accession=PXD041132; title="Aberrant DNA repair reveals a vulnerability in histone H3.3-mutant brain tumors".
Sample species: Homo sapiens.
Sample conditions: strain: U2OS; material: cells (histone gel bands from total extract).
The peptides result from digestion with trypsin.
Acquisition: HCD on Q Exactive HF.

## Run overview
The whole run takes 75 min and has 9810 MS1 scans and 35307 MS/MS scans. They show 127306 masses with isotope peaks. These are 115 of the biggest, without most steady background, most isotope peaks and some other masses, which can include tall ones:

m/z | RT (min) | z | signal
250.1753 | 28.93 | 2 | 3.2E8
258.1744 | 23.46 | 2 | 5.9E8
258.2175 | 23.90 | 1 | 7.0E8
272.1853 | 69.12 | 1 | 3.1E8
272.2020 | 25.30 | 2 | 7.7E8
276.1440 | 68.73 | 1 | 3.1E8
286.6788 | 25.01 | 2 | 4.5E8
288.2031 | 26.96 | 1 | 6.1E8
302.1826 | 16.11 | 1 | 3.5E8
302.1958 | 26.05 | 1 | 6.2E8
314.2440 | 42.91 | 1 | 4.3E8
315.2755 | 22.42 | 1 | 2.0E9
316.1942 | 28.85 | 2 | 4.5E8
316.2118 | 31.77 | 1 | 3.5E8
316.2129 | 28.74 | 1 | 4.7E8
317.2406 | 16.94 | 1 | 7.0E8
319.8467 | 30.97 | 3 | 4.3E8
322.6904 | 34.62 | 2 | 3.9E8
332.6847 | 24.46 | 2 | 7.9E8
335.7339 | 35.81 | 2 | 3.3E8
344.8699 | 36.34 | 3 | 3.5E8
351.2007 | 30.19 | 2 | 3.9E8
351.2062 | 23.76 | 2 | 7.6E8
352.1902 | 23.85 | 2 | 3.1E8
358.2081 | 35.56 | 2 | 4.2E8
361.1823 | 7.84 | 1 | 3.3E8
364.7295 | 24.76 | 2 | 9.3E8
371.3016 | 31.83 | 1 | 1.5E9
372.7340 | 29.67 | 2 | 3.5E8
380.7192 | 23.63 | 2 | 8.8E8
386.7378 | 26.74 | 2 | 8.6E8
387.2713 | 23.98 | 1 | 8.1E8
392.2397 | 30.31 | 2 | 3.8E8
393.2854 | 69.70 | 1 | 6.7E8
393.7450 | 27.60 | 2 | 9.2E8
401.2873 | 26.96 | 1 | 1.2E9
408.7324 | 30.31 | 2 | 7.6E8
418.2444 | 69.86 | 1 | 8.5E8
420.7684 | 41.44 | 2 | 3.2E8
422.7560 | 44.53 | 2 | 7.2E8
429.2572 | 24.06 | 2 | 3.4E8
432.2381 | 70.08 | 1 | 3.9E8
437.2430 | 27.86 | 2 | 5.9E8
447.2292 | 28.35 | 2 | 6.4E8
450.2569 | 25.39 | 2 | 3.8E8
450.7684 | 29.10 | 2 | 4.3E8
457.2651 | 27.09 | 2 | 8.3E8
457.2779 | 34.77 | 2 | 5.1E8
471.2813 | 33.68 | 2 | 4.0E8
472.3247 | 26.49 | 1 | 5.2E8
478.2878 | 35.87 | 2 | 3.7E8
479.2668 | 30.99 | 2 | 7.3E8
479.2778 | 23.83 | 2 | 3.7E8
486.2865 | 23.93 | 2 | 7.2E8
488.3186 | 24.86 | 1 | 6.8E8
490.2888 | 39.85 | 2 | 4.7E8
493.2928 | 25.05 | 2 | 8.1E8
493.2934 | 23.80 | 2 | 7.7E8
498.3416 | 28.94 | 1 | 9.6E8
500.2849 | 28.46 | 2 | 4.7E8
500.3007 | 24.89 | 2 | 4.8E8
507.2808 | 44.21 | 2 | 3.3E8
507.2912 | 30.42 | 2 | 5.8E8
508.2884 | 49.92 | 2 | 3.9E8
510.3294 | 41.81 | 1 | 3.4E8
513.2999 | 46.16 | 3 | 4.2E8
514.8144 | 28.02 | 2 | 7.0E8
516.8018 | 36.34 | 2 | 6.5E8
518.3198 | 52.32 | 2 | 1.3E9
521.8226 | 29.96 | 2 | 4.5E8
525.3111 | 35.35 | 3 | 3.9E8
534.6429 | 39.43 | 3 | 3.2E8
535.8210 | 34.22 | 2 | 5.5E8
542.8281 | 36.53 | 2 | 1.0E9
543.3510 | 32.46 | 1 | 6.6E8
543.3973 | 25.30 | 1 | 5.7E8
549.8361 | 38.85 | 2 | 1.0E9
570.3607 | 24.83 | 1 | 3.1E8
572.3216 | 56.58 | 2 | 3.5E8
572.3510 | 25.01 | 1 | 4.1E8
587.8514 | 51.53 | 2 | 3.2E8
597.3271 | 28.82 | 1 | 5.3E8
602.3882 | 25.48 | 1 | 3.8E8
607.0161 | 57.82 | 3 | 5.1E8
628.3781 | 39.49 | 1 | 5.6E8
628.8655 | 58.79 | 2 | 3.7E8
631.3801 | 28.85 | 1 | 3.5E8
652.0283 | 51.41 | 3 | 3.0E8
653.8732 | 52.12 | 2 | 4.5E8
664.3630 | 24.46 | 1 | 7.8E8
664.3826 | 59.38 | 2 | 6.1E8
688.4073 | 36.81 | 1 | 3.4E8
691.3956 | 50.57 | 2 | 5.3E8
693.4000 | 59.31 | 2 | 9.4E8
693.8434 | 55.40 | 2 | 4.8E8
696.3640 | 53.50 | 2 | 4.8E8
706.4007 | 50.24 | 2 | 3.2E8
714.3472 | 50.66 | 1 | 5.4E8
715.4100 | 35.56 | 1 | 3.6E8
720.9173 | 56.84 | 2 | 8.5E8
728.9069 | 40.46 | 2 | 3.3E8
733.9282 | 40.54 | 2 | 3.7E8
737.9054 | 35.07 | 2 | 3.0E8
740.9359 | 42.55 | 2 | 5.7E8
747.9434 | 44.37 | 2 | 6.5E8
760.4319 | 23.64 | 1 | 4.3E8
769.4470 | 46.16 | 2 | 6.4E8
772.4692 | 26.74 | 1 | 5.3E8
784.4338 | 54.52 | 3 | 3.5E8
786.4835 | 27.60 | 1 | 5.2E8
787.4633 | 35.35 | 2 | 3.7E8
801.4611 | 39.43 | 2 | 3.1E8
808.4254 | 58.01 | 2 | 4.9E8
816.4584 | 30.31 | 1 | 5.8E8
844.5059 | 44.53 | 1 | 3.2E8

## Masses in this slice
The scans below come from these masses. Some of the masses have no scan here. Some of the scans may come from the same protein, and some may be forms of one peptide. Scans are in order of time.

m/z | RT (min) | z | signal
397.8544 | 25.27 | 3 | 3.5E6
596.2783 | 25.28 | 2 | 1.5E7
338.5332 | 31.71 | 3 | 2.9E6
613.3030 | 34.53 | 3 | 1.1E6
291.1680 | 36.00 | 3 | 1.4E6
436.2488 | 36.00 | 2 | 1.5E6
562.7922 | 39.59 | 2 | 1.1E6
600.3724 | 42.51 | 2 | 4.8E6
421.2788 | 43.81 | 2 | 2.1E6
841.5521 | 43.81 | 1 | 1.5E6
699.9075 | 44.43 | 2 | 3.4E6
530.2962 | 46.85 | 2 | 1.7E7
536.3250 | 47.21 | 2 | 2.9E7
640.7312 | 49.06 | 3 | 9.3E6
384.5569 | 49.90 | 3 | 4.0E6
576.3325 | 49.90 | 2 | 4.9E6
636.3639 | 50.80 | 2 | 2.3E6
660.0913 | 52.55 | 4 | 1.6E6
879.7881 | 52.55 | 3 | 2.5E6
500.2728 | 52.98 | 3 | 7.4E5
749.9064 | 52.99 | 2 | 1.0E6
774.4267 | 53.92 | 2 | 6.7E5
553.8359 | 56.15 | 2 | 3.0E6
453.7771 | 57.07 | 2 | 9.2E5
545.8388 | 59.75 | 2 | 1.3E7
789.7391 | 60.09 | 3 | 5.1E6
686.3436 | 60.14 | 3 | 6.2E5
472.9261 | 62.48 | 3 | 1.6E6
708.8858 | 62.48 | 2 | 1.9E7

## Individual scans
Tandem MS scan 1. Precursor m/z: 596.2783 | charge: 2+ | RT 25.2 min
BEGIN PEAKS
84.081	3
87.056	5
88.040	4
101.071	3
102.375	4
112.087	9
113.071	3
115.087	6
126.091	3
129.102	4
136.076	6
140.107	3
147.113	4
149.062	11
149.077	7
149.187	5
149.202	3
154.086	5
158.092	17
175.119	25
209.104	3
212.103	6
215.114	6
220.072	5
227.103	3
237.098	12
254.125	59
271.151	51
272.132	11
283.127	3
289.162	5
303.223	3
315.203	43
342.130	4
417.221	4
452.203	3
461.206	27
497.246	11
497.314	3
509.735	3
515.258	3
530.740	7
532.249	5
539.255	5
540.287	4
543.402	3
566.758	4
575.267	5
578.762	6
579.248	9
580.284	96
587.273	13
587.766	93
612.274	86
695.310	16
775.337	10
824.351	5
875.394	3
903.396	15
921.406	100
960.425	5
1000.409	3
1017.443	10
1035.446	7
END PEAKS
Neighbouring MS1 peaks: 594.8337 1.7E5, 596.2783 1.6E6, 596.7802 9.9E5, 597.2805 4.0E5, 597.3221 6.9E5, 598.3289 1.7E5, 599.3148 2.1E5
Ion assignments: 175.12 -> y1; 289.16 -> y3; 417.22 -> y4; 580.28 -> y5; 695.31 -> y6; 824.35 -> y7; 921.41 -> y8; 461.21 -> y8^2+; 539.26 -> y9^2+; 271.15 -> b2; 497.25 -> b4; 612.27 -> b5; 775.34 -> b6; 903.40 -> b7; 452.20 -> b7^2+; 960.43 -> b8; 1017.44 -> b9; 158.09 -> y1-NH3; 215.11 -> y2-NH3; 272.13 -> y3-NH3; 530.74 -> y9-NH3^2+; 254.13 -> b2-NH3; 1000.41 -> b9-NH3; 87.06 -> a1; 875.39 -> a7; 587.27 -> prec-H2O^2+; 587.77 -> prec-NH3^2+; 227.10 -> PE internal; 342.13 -> PED internal; 88.04 -> imm. D; 101.07 -> imm. Q; 112.09 -> imm. R-NH3; 136.08 -> imm. Y
Candidate: NRPEDYQGGR
Probability correct: 0.99

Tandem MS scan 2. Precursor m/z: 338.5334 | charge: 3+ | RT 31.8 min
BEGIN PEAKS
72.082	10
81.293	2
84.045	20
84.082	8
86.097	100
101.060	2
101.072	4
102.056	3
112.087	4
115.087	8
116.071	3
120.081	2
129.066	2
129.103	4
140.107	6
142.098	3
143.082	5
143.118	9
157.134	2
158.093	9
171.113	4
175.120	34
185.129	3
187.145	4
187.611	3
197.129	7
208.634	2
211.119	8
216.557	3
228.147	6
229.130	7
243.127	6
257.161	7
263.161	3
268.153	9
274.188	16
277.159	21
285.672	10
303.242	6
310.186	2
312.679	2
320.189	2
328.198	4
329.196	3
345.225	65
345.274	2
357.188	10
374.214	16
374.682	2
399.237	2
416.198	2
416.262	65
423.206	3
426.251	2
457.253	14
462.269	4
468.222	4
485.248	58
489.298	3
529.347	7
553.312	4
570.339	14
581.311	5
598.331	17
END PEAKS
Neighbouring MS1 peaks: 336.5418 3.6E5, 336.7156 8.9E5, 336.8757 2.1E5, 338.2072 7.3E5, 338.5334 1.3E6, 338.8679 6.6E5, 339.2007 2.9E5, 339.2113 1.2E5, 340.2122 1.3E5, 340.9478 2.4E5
Ion assignments: 175.12 -> y1; 274.19 -> y2; 345.23 -> y3; 416.26 -> y4; 208.63 -> y4^2+; 529.35 -> y5; 228.15 -> b2; 357.19 -> b3; 485.25 -> b4; 243.13 -> b4^2+; 598.33 -> b5; 158.09 -> y1-NH3; 257.16 -> y2-NH3; 328.20 -> y3-NH3; 399.24 -> y4-NH3; 211.12 -> b2-NH3; 468.22 -> b4-NH3; 581.31 -> b5-NH3; 329.20 -> a3; 457.25 -> a4; 570.34 -> a5; 115.09 -> AA-CO internal; 143.08 -> AA internal; 143.12 -> AV-CO internal; 157.13 -> LA-CO internal; 171.11 -> AV internal; 185.13 -> LA internal; 72.08 -> imm. V; 84.05 -> imm. E-H2O; 86.10 -> imm. L/I; 101.07 -> imm. Q; 102.06 -> imm. E; 112.09 -> imm. R-NH3
Candidate: AREQLAAVR
Probability correct: 0.99

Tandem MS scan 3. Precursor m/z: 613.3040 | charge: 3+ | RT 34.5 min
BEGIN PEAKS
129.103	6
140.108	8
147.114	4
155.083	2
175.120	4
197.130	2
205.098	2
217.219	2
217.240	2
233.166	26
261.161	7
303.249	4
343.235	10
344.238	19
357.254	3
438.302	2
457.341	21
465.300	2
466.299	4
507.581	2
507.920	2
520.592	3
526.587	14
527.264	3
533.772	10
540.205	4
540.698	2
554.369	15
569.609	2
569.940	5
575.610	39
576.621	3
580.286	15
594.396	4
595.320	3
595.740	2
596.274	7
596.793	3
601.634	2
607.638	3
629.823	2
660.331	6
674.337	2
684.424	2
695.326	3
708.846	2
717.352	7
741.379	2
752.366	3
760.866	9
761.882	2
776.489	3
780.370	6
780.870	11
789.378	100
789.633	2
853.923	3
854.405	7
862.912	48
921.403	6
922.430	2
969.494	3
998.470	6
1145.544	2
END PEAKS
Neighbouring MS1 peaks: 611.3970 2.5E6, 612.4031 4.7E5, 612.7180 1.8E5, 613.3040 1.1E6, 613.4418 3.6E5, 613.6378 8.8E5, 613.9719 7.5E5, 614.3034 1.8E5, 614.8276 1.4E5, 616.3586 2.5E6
Relative to scan 1, this peptide measures about 646.35 Da heavier. Shared peaks include scan 1's y1, y5 and y8.
Ion assignments: 175.12 -> y1; 580.29 -> y5; 921.40 -> y8; 660.33 -> y11^2+; 717.35 -> y12^2+; 760.87 -> y13^2+; 507.58 -> y13^3+; 789.38 -> y14^2+; 526.59 -> y14^3+; 862.91 -> y15^2+; 575.61 -> y15^3+; 261.16 -> b2; 780.37 -> y14-H2O^2+; 780.87 -> y14-NH3^2+; 854.41 -> y15-NH3^2+; 233.17 -> a2; 205.10 -> FG internal; 507.92 -> y13^3+ iso1
Candidate: IFGSNKNRPEDYQGGR
Probability correct: 0.99

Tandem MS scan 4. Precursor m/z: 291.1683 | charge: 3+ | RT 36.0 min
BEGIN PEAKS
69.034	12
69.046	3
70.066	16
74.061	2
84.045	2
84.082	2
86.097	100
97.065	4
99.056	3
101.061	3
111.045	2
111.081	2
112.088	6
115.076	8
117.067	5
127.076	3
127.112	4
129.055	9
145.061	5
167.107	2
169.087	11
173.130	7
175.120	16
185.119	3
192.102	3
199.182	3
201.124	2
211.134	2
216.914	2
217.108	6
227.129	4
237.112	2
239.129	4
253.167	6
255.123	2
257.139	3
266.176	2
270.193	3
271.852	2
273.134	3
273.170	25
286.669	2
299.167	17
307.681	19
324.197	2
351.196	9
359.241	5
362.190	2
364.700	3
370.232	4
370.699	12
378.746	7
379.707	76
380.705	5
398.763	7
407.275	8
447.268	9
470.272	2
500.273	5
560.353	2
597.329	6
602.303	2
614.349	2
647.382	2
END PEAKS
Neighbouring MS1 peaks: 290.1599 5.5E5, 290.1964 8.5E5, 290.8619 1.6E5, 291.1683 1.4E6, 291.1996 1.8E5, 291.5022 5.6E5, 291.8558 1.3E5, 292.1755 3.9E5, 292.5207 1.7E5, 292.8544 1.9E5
Ion assignments: 175.12 -> y1; 614.35 -> y4; 307.68 -> y4^2+; 351.20 -> y5^2+; 379.71 -> y6^2+; 500.27 -> y3-NH3; 597.33 -> y4-NH3; 299.17 -> y4-NH3^2+; 370.70 -> y6-H2O^2+; 117.07 -> GS-CO internal; 145.06 -> GS internal; 70.07 -> imm. P; 86.10 -> imm. L/I; 112.09 -> imm. R-NH3
Candidate: LGSPWRR
Probability correct: 0.95

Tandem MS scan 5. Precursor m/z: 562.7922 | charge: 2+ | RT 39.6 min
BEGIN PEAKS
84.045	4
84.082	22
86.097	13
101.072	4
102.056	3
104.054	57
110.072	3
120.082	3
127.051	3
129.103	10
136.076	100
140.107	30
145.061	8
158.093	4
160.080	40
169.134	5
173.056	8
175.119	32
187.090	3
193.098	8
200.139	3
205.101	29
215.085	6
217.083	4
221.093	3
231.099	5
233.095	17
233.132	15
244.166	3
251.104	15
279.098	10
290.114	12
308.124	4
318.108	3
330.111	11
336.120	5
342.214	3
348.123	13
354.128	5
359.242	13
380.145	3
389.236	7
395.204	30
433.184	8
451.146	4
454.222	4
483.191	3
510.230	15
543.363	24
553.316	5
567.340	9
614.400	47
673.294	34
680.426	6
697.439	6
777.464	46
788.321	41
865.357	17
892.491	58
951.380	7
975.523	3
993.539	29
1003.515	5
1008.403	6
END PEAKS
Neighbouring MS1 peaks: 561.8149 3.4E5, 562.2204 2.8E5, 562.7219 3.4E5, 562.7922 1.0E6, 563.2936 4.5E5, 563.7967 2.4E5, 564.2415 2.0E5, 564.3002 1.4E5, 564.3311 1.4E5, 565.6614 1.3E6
Ion assignments: 175.12 -> y1; 359.24 -> y2; 543.36 -> y3; 614.40 -> y4; 777.46 -> y5; 389.24 -> y5^2+; 892.49 -> y6; 993.54 -> y7; 233.10 -> b2; 348.12 -> b3; 158.09 -> y1-NH3; 342.21 -> y2-NH3; 975.52 -> y7-H2O; 215.09 -> b2-H2O; 330.11 -> b3-H2O; 205.10 -> a2; 217.08 -> TD internal; 251.10 -> DY-CO internal; 279.10 -> DY internal; 380.15 -> TDY internal; 104.05 -> imm. M; 136.08 -> imm. Y
Candidate: MTDYAK[+56.0262]K[+56.0262]R
Probability correct: 0.90

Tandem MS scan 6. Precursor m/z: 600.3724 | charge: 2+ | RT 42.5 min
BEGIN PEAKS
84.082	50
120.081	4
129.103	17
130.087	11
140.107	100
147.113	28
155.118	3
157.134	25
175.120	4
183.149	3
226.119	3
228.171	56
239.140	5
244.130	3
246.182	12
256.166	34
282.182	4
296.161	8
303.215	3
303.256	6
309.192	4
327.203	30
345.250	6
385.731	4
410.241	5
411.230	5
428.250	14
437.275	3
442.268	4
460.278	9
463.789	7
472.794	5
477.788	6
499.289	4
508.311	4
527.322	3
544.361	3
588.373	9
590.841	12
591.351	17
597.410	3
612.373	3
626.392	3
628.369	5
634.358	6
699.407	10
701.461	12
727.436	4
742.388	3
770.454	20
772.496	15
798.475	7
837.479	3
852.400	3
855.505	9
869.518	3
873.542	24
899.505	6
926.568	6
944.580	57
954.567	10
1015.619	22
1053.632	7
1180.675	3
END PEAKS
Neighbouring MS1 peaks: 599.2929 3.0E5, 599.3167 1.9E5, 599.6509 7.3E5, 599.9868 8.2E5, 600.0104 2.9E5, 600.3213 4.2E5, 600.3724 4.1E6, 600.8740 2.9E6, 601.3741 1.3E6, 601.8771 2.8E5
Ion assignments: 147.11 -> y1; 246.18 -> y2; 345.25 -> y3; 460.28 -> y4; 588.37 -> y5; 701.46 -> y6; 772.50 -> y7; 873.54 -> y8; 437.28 -> y8^2+; 944.58 -> y9; 472.79 -> y9^2+; 1015.62 -> y10; 508.31 -> y10^2+; 256.17 -> b2; 327.20 -> b3; 428.25 -> b4; 499.29 -> b5; 612.37 -> b6; 954.57 -> b9; 477.79 -> b9^2+; 1053.63 -> b10; 527.32 -> b10^2+; 129.10 -> y1-H2O; 130.09 -> y1-NH3; 442.27 -> y4-H2O; 926.57 -> y9-H2O; 463.79 -> y9-H2O^2+; 239.14 -> b2-NH3; 309.19 -> b3-H2O; 410.24 -> b4-H2O; 411.23 -> b4-NH3; 837.48 -> b8-H2O; 157.13 -> a1; 228.17 -> a2; 244.13 -> KD internal; 84.08 -> imm. K-NH3
Candidate: K[+56.0262]AATALKDVVK
Probability correct: 0.85
Alternatives: something else - 0.15

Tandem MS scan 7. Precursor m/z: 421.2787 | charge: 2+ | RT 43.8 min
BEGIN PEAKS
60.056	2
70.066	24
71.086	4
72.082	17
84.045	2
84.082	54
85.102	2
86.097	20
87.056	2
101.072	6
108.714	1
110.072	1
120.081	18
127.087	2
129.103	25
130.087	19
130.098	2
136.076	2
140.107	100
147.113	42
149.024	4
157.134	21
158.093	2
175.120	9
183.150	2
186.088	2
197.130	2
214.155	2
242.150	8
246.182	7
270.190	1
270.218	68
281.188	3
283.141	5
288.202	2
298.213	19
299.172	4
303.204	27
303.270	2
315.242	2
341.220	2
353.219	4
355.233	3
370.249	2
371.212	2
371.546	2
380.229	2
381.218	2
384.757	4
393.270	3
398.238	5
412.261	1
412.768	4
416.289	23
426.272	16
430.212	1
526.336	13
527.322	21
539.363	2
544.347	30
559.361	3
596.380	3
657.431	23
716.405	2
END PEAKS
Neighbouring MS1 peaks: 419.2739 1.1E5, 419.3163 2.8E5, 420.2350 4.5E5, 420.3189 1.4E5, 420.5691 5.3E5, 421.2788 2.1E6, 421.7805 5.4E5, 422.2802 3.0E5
Ion assignments: 147.11 -> y1; 246.18 -> y2; 303.20 -> y3; 416.29 -> y4; 544.35 -> y5; 657.43 -> y6; 298.21 -> b2; 426.27 -> b3; 596.38 -> b5; 129.10 -> y1-H2O; 130.09 -> y1-NH3; 527.32 -> y5-NH3; 281.19 -> b2-NH3; 157.13 -> a1; 270.22 -> a2; 412.77 -> prec-NH3^2+; 214.16 -> LQ-CO internal; 242.15 -> LQ internal; 299.17 -> QIG internal; 355.23 -> LQI internal; 398.24 -> QIGV internal; 72.08 -> imm. V; 84.05 -> imm. Q-NH3; 84.08 -> imm. K-NH3; 86.10 -> imm. L/I; 101.07 -> imm. Q
Candidate: K[+56.0262]LQIGVK
Probability correct: 0.90

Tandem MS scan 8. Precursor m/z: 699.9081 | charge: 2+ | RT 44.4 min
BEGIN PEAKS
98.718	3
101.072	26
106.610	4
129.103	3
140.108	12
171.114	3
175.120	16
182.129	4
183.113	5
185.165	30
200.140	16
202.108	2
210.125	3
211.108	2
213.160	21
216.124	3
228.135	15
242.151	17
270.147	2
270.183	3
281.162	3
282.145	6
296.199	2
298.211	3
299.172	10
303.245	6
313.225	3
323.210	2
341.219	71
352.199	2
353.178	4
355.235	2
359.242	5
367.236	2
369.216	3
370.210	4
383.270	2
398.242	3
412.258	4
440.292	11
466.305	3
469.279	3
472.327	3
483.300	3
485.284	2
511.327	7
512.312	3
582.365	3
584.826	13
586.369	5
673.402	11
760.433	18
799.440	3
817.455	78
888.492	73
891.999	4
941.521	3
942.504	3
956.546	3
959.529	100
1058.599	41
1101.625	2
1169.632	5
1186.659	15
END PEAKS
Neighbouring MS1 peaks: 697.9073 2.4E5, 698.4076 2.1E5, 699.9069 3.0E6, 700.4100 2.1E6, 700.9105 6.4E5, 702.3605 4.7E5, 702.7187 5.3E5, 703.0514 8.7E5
Ion assignments: 175.12 -> y1; 359.24 -> y2; 472.33 -> y3; 586.37 -> y4; 673.40 -> y5; 760.43 -> y6; 817.46 -> y7; 888.49 -> y8; 959.53 -> y9; 1058.60 -> y10; 1186.66 -> y11; 213.16 -> b2; 341.22 -> b3; 440.29 -> b4; 511.33 -> b5; 582.37 -> b6; 799.44 -> y7-H2O; 941.52 -> y9-H2O; 942.50 -> y9-NH3; 1169.63 -> y11-NH3; 584.83 -> y11-H2O^2+; 323.21 -> b3-H2O; 185.17 -> a2; 313.23 -> a3; 171.11 -> VA internal; 200.14 -> QV-CO internal; 228.14 -> QV internal; 242.15 -> IQ internal; 298.21 -> LK[+56.0262] internal; 299.17 -> QVA internal; 370.21 -> QVAA internal; 412.26 -> NLK[+56.0262] internal; 101.07 -> imm. Q
Candidate: VIQVAAGSSNLK[+56.0262]R
Probability correct: 0.90

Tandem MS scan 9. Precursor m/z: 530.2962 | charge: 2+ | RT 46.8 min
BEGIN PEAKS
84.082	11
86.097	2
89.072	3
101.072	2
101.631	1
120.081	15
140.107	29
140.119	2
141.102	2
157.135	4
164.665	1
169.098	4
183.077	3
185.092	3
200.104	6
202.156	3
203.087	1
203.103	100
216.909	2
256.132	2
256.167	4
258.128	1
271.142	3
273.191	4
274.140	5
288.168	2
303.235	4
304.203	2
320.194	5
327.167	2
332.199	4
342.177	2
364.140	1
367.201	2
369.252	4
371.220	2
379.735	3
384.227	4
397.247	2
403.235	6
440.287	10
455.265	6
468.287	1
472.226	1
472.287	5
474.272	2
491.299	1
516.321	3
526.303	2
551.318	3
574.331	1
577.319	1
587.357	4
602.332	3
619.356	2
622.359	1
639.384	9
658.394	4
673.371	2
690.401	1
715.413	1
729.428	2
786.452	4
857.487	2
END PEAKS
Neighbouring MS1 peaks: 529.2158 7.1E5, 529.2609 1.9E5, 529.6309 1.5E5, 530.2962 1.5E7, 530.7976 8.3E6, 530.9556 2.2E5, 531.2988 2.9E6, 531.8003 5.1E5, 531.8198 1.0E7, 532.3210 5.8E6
Ion assignments: 203.10 -> y2; 274.14 -> y3; 200.10 -> b2; 271.14 -> b3; 455.27 -> b4; 639.38 -> b5; 320.19 -> b5^2+; 786.45 -> b6; 857.49 -> b7; 185.09 -> y2-H2O; 256.13 -> y3-H2O; 183.08 -> b2-NH3; 622.36 -> b5-NH3; 141.10 -> AP-CO internal; 169.10 -> AP internal; 256.17 -> AK[+56.0262] internal; 304.20 -> K[+56.0262]F-CO internal; 332.20 -> K[+56.0262]F internal; 369.25 -> K[+56.0262]K[+56.0262] internal; 384.23 -> QAK[+56.0262] internal; 403.24 -> K[+56.0262]FA internal; 440.29 -> AK[+56.0262]K[+56.0262] internal; 516.32 -> K[+56.0262]K[+56.0262]F internal; 587.36 -> AK[+56.0262]K[+56.0262]F internal; 101.07 -> imm. Q; 120.08 -> imm. F
Candidate: AQAK[+56.0262]K[+56.0262]FAPS
Probability correct: 0.90

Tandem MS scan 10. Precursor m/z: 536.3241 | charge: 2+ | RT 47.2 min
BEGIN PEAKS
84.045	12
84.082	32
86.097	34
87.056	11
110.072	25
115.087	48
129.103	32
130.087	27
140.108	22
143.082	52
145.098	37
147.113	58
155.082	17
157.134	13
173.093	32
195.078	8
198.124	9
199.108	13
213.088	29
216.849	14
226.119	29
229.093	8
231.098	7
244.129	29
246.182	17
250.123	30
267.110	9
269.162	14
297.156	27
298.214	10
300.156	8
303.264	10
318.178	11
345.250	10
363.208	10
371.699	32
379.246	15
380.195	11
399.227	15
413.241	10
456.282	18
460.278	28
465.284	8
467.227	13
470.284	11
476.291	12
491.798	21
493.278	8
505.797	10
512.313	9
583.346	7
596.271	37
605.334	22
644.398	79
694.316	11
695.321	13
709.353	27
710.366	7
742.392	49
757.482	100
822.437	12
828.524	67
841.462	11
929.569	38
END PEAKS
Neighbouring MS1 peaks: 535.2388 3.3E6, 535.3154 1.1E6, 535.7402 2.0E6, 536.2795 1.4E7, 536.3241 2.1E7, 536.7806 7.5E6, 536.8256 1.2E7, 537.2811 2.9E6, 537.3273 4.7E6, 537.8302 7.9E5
Against scan 6, the neutral mass is about 128.10 Da lighter. Shared peaks include that scan's y1, y2, y3 and y4. Shifted by that mass: scan 6's y7 to 644.40 (y5 here).
Ion assignments: 147.11 -> y1; 246.18 -> y2; 345.25 -> y3; 460.28 -> y4; 644.40 -> y5; 757.48 -> y6; 379.25 -> y6^2+; 828.52 -> y7; 929.57 -> y8; 465.28 -> y8^2+; 143.08 -> b2; 244.13 -> b3; 129.10 -> y1-H2O; 130.09 -> y1-NH3; 456.28 -> y8-H2O^2+; 491.80 -> y9-H2O^2+; 226.12 -> b3-H2O; 297.16 -> b4-H2O; 115.09 -> a2; 145.10 -> AT-CO internal; 155.08 -> AT-H2O internal; 173.09 -> AT internal; 298.21 -> LK[+56.0262] internal; 300.16 -> K[+56.0262]D internal; 399.23 -> K[+56.0262]DV internal; 413.24 -> LK[+56.0262]D internal; 512.31 -> LK[+56.0262]DV internal; 84.08 -> imm. K-NH3; 86.10 -> imm. L/I
Candidate: AATALK[+56.0262]DVVK
Probability correct: 0.90

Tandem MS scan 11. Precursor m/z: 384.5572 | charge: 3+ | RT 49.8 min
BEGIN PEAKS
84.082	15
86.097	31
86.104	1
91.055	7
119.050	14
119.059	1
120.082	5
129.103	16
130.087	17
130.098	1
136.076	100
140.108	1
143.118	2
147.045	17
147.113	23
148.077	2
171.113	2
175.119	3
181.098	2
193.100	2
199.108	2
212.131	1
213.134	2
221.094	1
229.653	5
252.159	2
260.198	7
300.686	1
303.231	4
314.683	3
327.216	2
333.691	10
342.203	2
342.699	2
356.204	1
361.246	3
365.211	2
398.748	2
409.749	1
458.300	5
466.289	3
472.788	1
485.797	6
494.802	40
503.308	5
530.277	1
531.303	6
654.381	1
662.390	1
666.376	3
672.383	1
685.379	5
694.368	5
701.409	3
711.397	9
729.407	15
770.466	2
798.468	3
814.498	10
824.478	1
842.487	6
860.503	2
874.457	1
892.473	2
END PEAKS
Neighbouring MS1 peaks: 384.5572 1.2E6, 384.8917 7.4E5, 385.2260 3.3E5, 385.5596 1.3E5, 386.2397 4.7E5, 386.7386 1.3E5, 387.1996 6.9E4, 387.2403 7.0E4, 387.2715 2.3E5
Ion assignments: 147.11 -> y1; 260.20 -> y2; 361.25 -> y3; 458.30 -> y4; 229.65 -> y4^2+; 662.39 -> y6; 409.75 -> y7^2+; 466.29 -> y8^2+; 494.80 -> y9^2+; 221.09 -> b2; 694.37 -> b6; 892.47 -> b8; 129.10 -> y1-H2O; 130.09 -> y1-NH3; 485.80 -> y9-H2O^2+; 530.28 -> b5-NH3; 874.46 -> b8-H2O; 193.10 -> a2; 666.38 -> a6; 143.12 -> GI-CO internal; 171.11 -> GI internal; 181.10 -> PT-H2O internal; 199.11 -> PT internal; 327.22 -> GIR internal; 84.08 -> imm. K-NH3; 86.10 -> imm. L/I; 120.08 -> imm. F; 136.08 -> imm. Y
Candidate: YGIRGFPTIK
Probability correct: 0.99

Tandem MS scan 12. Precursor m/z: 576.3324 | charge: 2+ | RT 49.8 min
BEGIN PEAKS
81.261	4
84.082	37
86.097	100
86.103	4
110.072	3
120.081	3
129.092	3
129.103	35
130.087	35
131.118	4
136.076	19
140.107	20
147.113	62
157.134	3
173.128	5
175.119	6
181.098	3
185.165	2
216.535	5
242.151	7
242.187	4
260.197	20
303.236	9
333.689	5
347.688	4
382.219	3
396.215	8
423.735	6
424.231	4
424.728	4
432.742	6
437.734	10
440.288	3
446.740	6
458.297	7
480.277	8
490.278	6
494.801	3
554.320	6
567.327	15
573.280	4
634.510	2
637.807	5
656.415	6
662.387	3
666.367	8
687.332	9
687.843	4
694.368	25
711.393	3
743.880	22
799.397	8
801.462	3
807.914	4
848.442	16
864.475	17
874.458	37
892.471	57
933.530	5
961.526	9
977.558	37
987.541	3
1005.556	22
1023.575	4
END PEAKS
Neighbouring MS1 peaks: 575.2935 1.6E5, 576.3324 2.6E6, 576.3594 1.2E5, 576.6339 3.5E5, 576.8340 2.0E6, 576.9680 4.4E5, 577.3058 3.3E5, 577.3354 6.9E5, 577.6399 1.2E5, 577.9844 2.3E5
The same neutral mass as scan 11, in a different charge state and at about the same time. Recurring here: that scan's b6, b8, y1, y2, y4, y6 and y9^2+.
Ion assignments: 147.11 -> y1; 260.20 -> y2; 458.30 -> y4; 662.39 -> y6; 494.80 -> y9^2+; 490.28 -> b4; 694.37 -> b6; 347.69 -> b6^2+; 396.22 -> b7^2+; 892.47 -> b8; 446.74 -> b8^2+; 1005.56 -> b9; 129.10 -> y1-H2O; 130.09 -> y1-NH3; 242.19 -> y2-H2O; 440.29 -> y4-H2O; 801.46 -> y7-NH3; 874.46 -> b8-H2O; 437.73 -> b8-H2O^2+; 987.54 -> b9-H2O; 864.48 -> a8; 977.56 -> a9; 567.33 -> prec-H2O^2+; 84.08 -> imm. K-NH3; 86.10 -> imm. L/I; 120.08 -> imm. F; 136.08 -> imm. Y
Candidate: YGIRGFPTIK
Probability correct: 0.99

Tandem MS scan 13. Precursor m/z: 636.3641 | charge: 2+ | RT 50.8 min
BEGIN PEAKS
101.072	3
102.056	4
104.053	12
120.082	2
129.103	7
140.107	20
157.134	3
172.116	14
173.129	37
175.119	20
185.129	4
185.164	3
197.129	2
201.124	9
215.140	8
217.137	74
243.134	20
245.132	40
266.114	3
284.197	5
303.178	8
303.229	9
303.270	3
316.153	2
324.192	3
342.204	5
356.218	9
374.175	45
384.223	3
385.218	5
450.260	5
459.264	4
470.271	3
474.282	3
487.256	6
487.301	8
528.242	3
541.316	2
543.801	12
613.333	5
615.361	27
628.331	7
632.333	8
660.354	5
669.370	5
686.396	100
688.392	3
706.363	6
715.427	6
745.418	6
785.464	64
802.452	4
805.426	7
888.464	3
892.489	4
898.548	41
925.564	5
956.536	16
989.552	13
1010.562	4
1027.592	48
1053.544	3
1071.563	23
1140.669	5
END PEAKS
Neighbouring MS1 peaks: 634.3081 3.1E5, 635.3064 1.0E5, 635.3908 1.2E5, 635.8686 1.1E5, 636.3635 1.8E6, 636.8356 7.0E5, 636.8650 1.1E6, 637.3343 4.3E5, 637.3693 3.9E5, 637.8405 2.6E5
Ion assignments: 175.12 -> y1; 303.18 -> y2; 487.30 -> y3; 615.36 -> y4; 686.40 -> y5; 785.46 -> y6; 898.55 -> y7; 1027.59 -> y8; 1140.67 -> y9; 245.13 -> b2; 374.18 -> b3; 487.26 -> b4; 470.27 -> y3-NH3; 669.37 -> y5-NH3; 1010.56 -> y8-NH3; 217.14 -> a2; 459.26 -> a4; 215.14 -> LE-CO internal; 243.13 -> LE internal; 284.20 -> LVA internal; 324.19 -> ELV-H2O internal; 342.20 -> ELV internal; 356.22 -> LEL internal; 384.22 -> AQK[+56.0262] internal; 101.07 -> imm. Q; 102.06 -> imm. E; 104.05 -> imm. M
Candidate: MLELVAQK[+56.0262]QR
Probability correct: 0.90

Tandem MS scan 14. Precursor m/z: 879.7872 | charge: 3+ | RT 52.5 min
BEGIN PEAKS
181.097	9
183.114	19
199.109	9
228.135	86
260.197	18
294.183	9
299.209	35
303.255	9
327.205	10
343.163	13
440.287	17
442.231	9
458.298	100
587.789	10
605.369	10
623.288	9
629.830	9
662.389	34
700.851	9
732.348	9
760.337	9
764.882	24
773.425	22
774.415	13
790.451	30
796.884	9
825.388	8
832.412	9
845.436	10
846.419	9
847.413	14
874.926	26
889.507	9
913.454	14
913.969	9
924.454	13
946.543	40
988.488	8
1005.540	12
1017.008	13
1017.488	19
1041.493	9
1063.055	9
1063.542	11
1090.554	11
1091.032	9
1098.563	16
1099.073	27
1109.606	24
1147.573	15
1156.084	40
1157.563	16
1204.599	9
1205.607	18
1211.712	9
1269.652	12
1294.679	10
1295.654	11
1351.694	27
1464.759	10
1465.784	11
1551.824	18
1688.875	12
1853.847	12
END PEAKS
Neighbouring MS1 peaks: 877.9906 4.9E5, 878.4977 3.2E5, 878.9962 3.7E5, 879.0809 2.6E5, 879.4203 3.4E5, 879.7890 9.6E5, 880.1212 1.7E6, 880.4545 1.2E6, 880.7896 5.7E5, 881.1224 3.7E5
Ion assignments: 260.20 -> y2; 458.30 -> y4; 605.37 -> y5; 662.39 -> y6; 790.45 -> y7; 889.51 -> y8; 946.54 -> y9; 1109.61 -> y10; 1294.68 -> y12; 1351.69 -> y13; 1464.76 -> y14; 1551.82 -> y15; 1688.88 -> y16; 1005.54 -> y18^2+; 1063.06 -> y19^2+; 1098.56 -> y20^2+; 1156.08 -> y21^2+; 1205.61 -> y22^2+; 1269.65 -> y24^2+; 228.14 -> b3; 327.21 -> b4; 442.23 -> b5; 700.85 -> b14^2+; 764.88 -> b15^2+; 846.42 -> b16^2+; 874.93 -> b17^2+; 924.45 -> b18^2+; 988.49 -> b19^2+; 1017.01 -> b20^2+; 440.29 -> y4-H2O; 294.18 -> y5-H2O^2+; 773.43 -> y7-NH3; 1147.57 -> y21-NH3^2+; 299.21 -> a4; 181.10 -> PT-H2O internal; 199.11 -> PT internal; 343.16 -> GAVD internal; 1099.07 -> y20^2+ iso1
Candidate: VGAVDADK[+56.0262]HHSLGGQYGVQGFPTIK
Probability correct: 0.90

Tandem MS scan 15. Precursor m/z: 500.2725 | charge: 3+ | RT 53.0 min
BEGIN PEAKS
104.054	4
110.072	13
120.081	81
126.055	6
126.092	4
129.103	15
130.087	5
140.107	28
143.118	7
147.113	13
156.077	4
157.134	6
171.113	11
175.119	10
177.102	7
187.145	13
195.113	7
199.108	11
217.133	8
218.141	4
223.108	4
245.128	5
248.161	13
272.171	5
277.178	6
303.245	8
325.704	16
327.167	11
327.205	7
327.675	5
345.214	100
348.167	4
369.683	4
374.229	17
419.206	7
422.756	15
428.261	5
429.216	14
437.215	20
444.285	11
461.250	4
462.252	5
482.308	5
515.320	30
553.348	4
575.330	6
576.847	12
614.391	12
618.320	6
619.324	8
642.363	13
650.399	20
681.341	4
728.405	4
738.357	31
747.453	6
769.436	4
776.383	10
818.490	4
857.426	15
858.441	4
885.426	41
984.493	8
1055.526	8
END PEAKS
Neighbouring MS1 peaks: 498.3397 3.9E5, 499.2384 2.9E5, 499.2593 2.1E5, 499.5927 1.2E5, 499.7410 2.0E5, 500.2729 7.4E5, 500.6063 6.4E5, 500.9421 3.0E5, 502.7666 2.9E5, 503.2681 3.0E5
Ion assignments: 147.11 -> y1; 248.16 -> y2; 345.21 -> y3; 444.29 -> y4; 515.32 -> y5; 614.39 -> y6; 437.22 -> b3; 681.34 -> b5; 738.36 -> b6; 369.68 -> b6^2+; 885.43 -> b7; 984.49 -> b8; 1055.53 -> b9; 129.10 -> y1-H2O; 130.09 -> y1-NH3; 327.21 -> y3-H2O; 419.21 -> b3-H2O; 157.13 -> a1; 857.43 -> a7; 143.12 -> VA-CO internal; 171.11 -> VA internal; 199.11 -> PT internal; 217.13 -> PF-CO internal; 245.13 -> PF internal; 619.32 -> PFGFVA internal; 110.07 -> imm. H; 120.08 -> imm. F
Candidate: K[+56.0262]DHPFGFVAVPTK
Probability correct: 0.85
Alternatives: something else - 0.15

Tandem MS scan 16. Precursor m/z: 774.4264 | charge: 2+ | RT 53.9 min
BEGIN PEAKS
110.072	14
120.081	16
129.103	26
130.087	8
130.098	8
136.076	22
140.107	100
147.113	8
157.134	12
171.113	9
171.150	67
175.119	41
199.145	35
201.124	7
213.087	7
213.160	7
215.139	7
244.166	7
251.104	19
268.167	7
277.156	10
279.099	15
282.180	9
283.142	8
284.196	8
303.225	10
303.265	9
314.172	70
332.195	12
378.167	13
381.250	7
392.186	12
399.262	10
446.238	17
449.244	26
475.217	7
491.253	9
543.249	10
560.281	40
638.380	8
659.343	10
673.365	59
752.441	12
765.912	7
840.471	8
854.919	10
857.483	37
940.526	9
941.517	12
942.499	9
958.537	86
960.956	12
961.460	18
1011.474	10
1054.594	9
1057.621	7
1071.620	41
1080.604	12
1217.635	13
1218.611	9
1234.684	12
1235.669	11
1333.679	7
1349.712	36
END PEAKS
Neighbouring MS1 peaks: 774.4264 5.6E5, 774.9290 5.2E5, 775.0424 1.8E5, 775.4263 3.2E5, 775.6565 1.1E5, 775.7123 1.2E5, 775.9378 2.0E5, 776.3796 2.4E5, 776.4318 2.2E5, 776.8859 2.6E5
Ion assignments: 147.11 -> y1; 332.20 -> y3; 446.24 -> y4; 560.28 -> y5; 673.37 -> y6; 857.48 -> y7; 958.54 -> y8; 1071.62 -> y9; 1234.68 -> y10; 1349.71 -> y11; 199.15 -> b2; 314.17 -> b3; 129.10 -> y1-H2O; 130.09 -> y1-NH3; 940.53 -> y8-H2O; 941.52 -> y8-NH3; 1054.59 -> y9-NH3; 171.15 -> a2; 765.91 -> prec-NH3^2+; 215.14 -> LT internal; 251.10 -> DY-CO internal; 277.16 -> YL internal; 279.10 -> DY internal; 378.17 -> VDY internal; 381.25 -> LTK[+56.0262]-H2O internal; 392.19 -> DYL internal; 399.26 -> LTK[+56.0262] internal; 491.25 -> VDYL internal; 136.08 -> imm. Y
Candidate: VVDYLTK[+56.0262]LNNGQK
Probability correct: 0.90

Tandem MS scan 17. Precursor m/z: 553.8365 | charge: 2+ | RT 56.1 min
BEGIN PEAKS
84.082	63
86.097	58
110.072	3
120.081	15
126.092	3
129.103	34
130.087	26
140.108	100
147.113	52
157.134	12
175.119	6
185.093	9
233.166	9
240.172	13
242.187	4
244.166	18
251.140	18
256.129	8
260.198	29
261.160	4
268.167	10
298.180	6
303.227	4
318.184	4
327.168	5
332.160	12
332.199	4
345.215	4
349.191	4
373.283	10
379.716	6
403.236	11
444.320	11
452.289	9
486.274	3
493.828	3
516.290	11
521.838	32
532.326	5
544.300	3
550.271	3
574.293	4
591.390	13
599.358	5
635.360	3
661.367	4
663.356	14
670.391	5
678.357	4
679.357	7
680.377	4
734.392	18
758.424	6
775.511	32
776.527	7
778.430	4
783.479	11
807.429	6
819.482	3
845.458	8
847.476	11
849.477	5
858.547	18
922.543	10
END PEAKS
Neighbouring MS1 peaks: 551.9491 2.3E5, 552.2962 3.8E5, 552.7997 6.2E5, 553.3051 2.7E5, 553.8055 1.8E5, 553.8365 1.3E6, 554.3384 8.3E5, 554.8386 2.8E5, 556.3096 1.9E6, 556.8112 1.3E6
Ion assignments: 147.11 -> y1; 260.20 -> y2; 373.28 -> y3; 444.32 -> y4; 591.39 -> y5; 775.51 -> y6; 922.54 -> y7; 516.29 -> b3; 663.36 -> b4; 734.39 -> b5; 847.48 -> b6; 129.10 -> y1-H2O; 130.09 -> y1-NH3; 242.19 -> y2-H2O; 858.55 -> y7-CH4SO; 268.17 -> b2-CH4SO; 452.29 -> b3-CH4SO; 599.36 -> b4-CH4SO; 670.39 -> b5-CH4SO; 783.48 -> b6-CH4SO; 157.13 -> a1; 635.36 -> a4; 819.48 -> a6; 521.84 -> prec-CH4SO^2+; 332.20 -> FAL internal; 403.24 -> K[+56.0262]FA internal; 550.27 -> M[+15.9949]K[+56.0262]FA internal; 84.08 -> imm. K-NH3; 86.10 -> imm. L/I; 120.08 -> imm. F
Candidate: K[+56.0262]M[+15.9949]K[+56.0262]FALLK
Probability correct: 0.70
Alternatives: [+56.0262]-KM[+15.9949]K[+56.0262]FALLK - 0.15
The peaks do not settle the modification site.

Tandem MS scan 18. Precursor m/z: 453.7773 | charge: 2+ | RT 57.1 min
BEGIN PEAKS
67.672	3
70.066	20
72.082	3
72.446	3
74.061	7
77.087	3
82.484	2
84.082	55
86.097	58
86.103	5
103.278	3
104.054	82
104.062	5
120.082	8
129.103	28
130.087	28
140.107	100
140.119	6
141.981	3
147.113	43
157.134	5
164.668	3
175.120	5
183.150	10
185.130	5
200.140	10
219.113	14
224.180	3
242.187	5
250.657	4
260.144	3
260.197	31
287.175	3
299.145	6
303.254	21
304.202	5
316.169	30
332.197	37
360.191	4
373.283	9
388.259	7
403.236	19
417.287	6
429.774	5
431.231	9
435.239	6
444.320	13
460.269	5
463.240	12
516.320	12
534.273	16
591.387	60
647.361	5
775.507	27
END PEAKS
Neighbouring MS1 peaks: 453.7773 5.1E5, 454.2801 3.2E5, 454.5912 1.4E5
Ion assignments: 147.11 -> y1; 260.20 -> y2; 373.28 -> y3; 444.32 -> y4; 591.39 -> y5; 775.51 -> y6; 388.26 -> y6^2+; 316.17 -> b2; 463.24 -> b3; 534.27 -> b4; 647.36 -> b5; 129.10 -> y1-H2O; 130.09 -> y1-NH3; 242.19 -> y2-H2O; 299.15 -> b2-NH3; 435.24 -> a3; 157.13 -> AL-CO internal; 185.13 -> AL internal; 219.11 -> FA internal; 304.20 -> K[+56.0262]F-CO internal; 332.20 -> K[+56.0262]F internal; 403.24 -> K[+56.0262]FA internal; 516.32 -> K[+56.0262]FAL internal; 84.08 -> imm. K-NH3; 86.10 -> imm. L/I; 104.05 -> imm. M; 120.08 -> imm. F
Candidate: MK[+56.0262]FALLK
Probability correct: 0.90

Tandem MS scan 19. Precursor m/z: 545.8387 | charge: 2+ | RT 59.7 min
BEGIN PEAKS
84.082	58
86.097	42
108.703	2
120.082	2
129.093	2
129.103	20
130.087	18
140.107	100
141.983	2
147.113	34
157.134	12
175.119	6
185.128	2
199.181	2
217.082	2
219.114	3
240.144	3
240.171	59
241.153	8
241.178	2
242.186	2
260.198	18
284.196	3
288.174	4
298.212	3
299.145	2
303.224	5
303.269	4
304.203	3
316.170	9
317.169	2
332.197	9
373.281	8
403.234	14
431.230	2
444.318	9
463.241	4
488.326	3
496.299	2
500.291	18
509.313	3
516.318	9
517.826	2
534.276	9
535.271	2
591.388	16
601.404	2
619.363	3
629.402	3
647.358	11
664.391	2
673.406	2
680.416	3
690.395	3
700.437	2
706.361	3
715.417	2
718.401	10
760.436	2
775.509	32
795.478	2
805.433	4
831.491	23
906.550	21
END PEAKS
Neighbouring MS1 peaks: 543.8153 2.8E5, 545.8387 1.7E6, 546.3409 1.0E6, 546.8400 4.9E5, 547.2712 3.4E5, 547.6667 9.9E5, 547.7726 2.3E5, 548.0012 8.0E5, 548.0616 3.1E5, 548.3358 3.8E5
Ion assignments: 147.11 -> y1; 260.20 -> y2; 373.28 -> y3; 444.32 -> y4; 591.39 -> y5; 775.51 -> y6; 906.55 -> y7; 185.13 -> b1; 316.17 -> b2; 500.29 -> b3; 647.36 -> b4; 718.40 -> b5; 129.10 -> y1-H2O; 130.09 -> y1-NH3; 242.19 -> y2-H2O; 299.15 -> b2-NH3; 157.13 -> a1; 288.17 -> a2; 619.36 -> a4; 219.11 -> FA internal; 298.21 -> ALL internal; 304.20 -> K[+56.0262]F-CO internal; 332.20 -> K[+56.0262]F internal; 403.23 -> K[+56.0262]FA internal; 463.24 -> MK[+56.0262]F internal; 516.32 -> K[+56.0262]FAL internal; 534.28 -> MK[+56.0262]FA internal; 84.08 -> imm. K-NH3; 86.10 -> imm. L/I; 120.08 -> imm. F
Candidate: [+56.0262]-KMK[+56.0262]FALLK
Probability correct: 0.45
Alternatives: K[+56.0262]MK[+56.0262]FALLK - 0.45
The peaks do not settle the modification site.

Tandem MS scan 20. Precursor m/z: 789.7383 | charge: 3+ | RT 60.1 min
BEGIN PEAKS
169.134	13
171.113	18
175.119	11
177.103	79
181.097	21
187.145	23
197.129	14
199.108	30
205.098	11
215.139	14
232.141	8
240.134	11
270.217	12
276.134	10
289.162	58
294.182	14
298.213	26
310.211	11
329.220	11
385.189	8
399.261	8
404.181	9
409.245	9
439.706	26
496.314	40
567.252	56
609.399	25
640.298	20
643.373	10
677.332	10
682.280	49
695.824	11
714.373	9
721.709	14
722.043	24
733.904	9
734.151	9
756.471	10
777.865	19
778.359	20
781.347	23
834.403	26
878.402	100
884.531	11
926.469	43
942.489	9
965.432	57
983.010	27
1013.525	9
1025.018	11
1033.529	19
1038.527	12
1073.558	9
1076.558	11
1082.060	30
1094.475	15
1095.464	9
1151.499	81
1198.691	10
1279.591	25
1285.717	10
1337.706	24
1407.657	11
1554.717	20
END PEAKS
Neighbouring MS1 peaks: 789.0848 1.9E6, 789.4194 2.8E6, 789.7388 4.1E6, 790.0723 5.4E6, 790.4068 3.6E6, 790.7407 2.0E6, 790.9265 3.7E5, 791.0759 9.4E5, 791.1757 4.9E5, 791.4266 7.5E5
Ion assignments: 175.12 -> y1; 232.14 -> y2; 289.16 -> y3; 567.25 -> y5; 682.28 -> y6; 781.35 -> y7; 878.40 -> y8; 439.71 -> y8^2+; 965.43 -> y9; 1094.48 -> y10; 1151.50 -> y11; 1279.59 -> y12; 640.30 -> y12^2+; 1407.66 -> y13; 1554.72 -> y14; 777.87 -> y14^2+; 834.40 -> y15^2+; 926.47 -> y16^2+; 983.01 -> y17^2+; 1033.53 -> y18^2+; 1082.06 -> y19^2+; 721.71 -> y19^3+; 205.10 -> b2; 1025.02 -> y18-NH3^2+; 385.19 -> b4-H2O; 1198.69 -> b10-H2O; 177.10 -> a2; 169.13 -> PV-CO internal; 171.11 -> PT-CO internal; 181.10 -> PT-H2O internal; 187.15 -> TI-CO internal; 197.13 -> PV internal; 199.11 -> PT internal; 215.14 -> TI internal; 270.22 -> IK[+56.0262]-CO internal; 276.13 -> FQ internal; 298.21 -> IK[+56.0262] internal; 399.26 -> TIK[+56.0262] internal; 496.31 -> PTIK[+56.0262] internal; 609.40 -> PTIK[+56.0262]I internal; 756.47 -> PTIK[+56.0262]IF internal; 722.04 -> y19^3+ iso1; 778.36 -> y14^2+ iso1
Candidate: GFPTIK[+56.0262]IFQKGESPVDYDGGR
Probability correct: 0.90

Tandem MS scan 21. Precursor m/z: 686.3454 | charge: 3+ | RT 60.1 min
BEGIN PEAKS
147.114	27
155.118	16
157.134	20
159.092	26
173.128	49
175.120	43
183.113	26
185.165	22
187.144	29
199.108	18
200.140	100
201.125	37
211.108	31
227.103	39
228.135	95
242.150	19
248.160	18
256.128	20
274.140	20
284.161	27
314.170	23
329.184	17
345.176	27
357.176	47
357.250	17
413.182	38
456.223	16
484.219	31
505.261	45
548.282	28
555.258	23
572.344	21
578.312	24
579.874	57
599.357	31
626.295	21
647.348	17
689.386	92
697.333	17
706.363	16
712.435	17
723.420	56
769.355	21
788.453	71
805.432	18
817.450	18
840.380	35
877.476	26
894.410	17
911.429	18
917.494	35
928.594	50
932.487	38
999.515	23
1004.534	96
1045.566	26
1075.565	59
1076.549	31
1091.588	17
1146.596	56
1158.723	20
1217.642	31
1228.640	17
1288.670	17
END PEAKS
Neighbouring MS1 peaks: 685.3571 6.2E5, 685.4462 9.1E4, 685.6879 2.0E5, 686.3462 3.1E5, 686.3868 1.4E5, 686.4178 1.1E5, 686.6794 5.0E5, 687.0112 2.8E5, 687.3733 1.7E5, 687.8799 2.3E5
Ion assignments: 147.11 -> y1; 248.16 -> y2; 505.26 -> y4; 689.39 -> y5; 788.45 -> y6; 917.49 -> y7; 1004.53 -> y8; 1075.57 -> y9; 1146.60 -> y10; 1217.64 -> y11; 1288.67 -> y12; 228.14 -> b2; 357.18 -> b3; 769.36 -> b6; 840.38 -> b7; 911.43 -> b8; 211.11 -> b2-NH3; 894.41 -> b8-NH3; 200.14 -> a2; 329.18 -> a3; 199.11 -> EP-CO internal; 227.10 -> EP internal; 314.17 -> K[+56.0262]E internal; 413.18 -> PEW internal; 484.22 -> PEWA internal; 555.26 -> PEWAA internal; 626.30 -> PEWAAA internal; 159.09 -> imm. W
Candidate: NLEPEWAAAASEVK[+56.0262]EQTK
Probability correct: 0.90

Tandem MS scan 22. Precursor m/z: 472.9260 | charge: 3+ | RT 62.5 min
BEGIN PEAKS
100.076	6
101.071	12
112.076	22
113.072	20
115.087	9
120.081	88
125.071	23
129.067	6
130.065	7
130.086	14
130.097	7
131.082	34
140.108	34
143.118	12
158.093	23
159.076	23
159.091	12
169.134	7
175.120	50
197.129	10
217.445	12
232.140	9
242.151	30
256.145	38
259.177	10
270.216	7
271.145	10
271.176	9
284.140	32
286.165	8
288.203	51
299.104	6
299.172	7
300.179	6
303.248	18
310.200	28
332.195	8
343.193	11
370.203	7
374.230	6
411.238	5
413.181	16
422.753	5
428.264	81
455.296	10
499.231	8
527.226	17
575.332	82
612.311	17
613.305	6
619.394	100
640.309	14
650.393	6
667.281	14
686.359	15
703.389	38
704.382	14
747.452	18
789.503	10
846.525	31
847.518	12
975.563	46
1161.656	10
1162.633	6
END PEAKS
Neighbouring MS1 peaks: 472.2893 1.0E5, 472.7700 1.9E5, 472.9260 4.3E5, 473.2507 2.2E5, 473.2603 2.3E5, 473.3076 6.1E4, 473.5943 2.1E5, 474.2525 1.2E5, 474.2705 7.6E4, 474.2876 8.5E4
Ion assignments: 175.12 -> y1; 288.20 -> y2; 619.39 -> y4; 310.20 -> y4^2+; 789.50 -> y6; 846.53 -> y7; 975.56 -> y8; 1161.66 -> y9; 159.08 -> b2; 158.09 -> y1-NH3; 271.18 -> y2-NH3; 455.30 -> y3-NH3; 667.28 -> b7-H2O; 131.08 -> a2; 256.15 -> PW-CO internal; 284.14 -> PW internal; 332.20 -> FK[+56.0262] internal; 413.18 -> PWE internal; 527.23 -> PWEGG internal; 640.31 -> PWEGGL internal; 120.08 -> imm. F; 159.09 -> imm. W
Candidate: GTPWEGGLFK[+56.0262]LR
Probability correct: 0.90

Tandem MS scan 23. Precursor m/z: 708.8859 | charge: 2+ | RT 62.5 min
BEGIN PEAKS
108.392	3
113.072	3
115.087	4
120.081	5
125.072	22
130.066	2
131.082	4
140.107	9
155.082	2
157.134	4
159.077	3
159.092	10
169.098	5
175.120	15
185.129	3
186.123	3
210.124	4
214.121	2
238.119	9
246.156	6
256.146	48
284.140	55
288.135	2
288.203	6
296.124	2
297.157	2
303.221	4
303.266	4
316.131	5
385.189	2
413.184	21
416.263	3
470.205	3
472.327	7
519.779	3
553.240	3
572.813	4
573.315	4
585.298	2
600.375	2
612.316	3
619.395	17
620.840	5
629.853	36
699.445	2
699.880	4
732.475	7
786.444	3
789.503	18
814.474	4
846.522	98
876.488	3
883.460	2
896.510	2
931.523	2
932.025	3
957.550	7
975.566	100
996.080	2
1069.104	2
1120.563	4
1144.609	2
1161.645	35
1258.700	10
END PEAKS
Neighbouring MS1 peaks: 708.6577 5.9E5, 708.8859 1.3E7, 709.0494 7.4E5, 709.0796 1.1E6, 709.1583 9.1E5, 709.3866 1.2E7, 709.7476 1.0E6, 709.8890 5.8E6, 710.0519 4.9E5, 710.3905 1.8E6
Same neutral mass as scan 22, at another charge and at about the same time. The peaks in common include scan 22's b2, y1, y2, y4, y6, y7, y8 and y9.
Ion assignments: 175.12 -> y1; 288.20 -> y2; 472.33 -> y3; 619.40 -> y4; 732.48 -> y5; 789.50 -> y6; 846.52 -> y7; 975.57 -> y8; 1161.65 -> y9; 1258.70 -> y10; 629.85 -> y10^2+; 159.08 -> b2; 957.55 -> y8-H2O; 1144.61 -> y9-NH3; 572.81 -> y9-NH3^2+; 238.12 -> b3-H2O; 553.24 -> b5-H2O; 131.08 -> a2; 699.88 -> prec-H2O^2+; 256.15 -> PW-CO internal; 284.14 -> PW internal; 288.14 -> WE-CO internal; 316.13 -> WE internal; 385.19 -> TPW internal; 413.18 -> PWE internal; 470.21 -> PWEG internal; 120.08 -> imm. F; 159.09 -> imm. W; 573.32 -> y9-NH3^2+ iso1
Candidate: GTPWEGGLFK[+56.0262]LR
Probability correct: 0.90

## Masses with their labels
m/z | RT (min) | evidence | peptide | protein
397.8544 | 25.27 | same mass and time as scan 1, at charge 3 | NRPEDYQGGR | PDIA6
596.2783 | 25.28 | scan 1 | NRPEDYQGGR | PDIA6
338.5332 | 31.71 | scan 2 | AREQLAAVR | UBXN1
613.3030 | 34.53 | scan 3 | IFGSNKNRPEDYQGGR | PDIA6
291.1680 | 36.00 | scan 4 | LGSPWRR | ALDH2 (or a close relative)
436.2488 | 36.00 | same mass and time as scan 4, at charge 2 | LGSPWRR | ALDH2 (or a close relative)
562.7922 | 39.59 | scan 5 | MTDYAK[+56.0262]K[+56.0262]R | PSMD8
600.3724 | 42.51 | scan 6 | K[+56.0262]AATALKDVVK | PDIA6
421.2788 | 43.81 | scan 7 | K[+56.0262]LQIGVK | FKBP2
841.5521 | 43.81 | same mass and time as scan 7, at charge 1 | K[+56.0262]LQIGVK | FKBP2
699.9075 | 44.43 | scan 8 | VIQVAAGSSNLK[+56.0262]R | ALDH2
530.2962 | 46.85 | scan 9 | AQAK[+56.0262]K[+56.0262]FAPS | UBE2I
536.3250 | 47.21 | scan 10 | AATALK[+56.0262]DVVK | PDIA6
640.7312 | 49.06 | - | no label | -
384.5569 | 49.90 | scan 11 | YGIRGFPTIK | PDIA6
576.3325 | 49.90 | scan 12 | YGIRGFPTIK | PDIA6
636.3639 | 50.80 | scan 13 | MLELVAQK[+56.0262]QR | UBXN1
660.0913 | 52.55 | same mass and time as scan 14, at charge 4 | VGAVDADK[+56.0262]HHSLGGQYGVQGFPTIK | PDIA6
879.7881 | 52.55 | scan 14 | VGAVDADK[+56.0262]HHSLGGQYGVQGFPTIK | PDIA6
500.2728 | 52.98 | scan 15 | K[+56.0262]DHPFGFVAVPTK | UBE2I
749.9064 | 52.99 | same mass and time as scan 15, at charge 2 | K[+56.0262]DHPFGFVAVPTK | UBE2I
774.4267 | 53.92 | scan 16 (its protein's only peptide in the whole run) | VVDYLTK[+56.0262]LNNGQK | NT5DC1 (rests on one peptide)
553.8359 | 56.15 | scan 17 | K[+56.0262]M[+15.9949]K[+56.0262]FALLK (site uncertain) | PDIA6
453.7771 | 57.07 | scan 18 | MK[+56.0262]FALLK | PDIA6
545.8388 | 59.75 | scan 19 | [+56.0262]-KMK[+56.0262]FALLK (site uncertain) | PDIA6
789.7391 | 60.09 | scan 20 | GFPTIK[+56.0262]IFQKGESPVDYDGGR | PDIA6
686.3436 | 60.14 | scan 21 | NLEPEWAAAASEVK[+56.0262]EQTK | PDIA6
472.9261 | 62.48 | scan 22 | GTPWEGGLFK[+56.0262]LR | UBE2I
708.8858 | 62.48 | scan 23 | GTPWEGGLFK[+56.0262]LR | UBE2I

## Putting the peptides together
- Scans 1, 3, 6, 10, 11, 12, 14, 17, 18, 19, 20 and 21: 10 peptides of Protein disulfide-isomerase A6 (PDIA6, Q15084). These scans cover residues 67-118, 195-212, 232-256 and 366-373 of its 440 residues.
- Scans 2 and 13: 2 peptides of UBX domain-containing protein 1 (UBXN1, Q04323). These scans cover residues 98-107 and 232-240 of its 297 residues.
- Scans 4 and 8: 2 peptides of Aldehyde dehydrogenase, mitochondrial (ALDH2, P05091). These scans cover residues 89-95 and 269-281 of its 517 residues. 1 of the peptides could also come from a close relative.
- Scans 9, 15, 22 and 23: 3 peptides of SUMO-conjugating enzyme UBC9 (UBE2I, P63279). These scans cover residues 18-30, 50-61 and 150-158 of its 158 residues.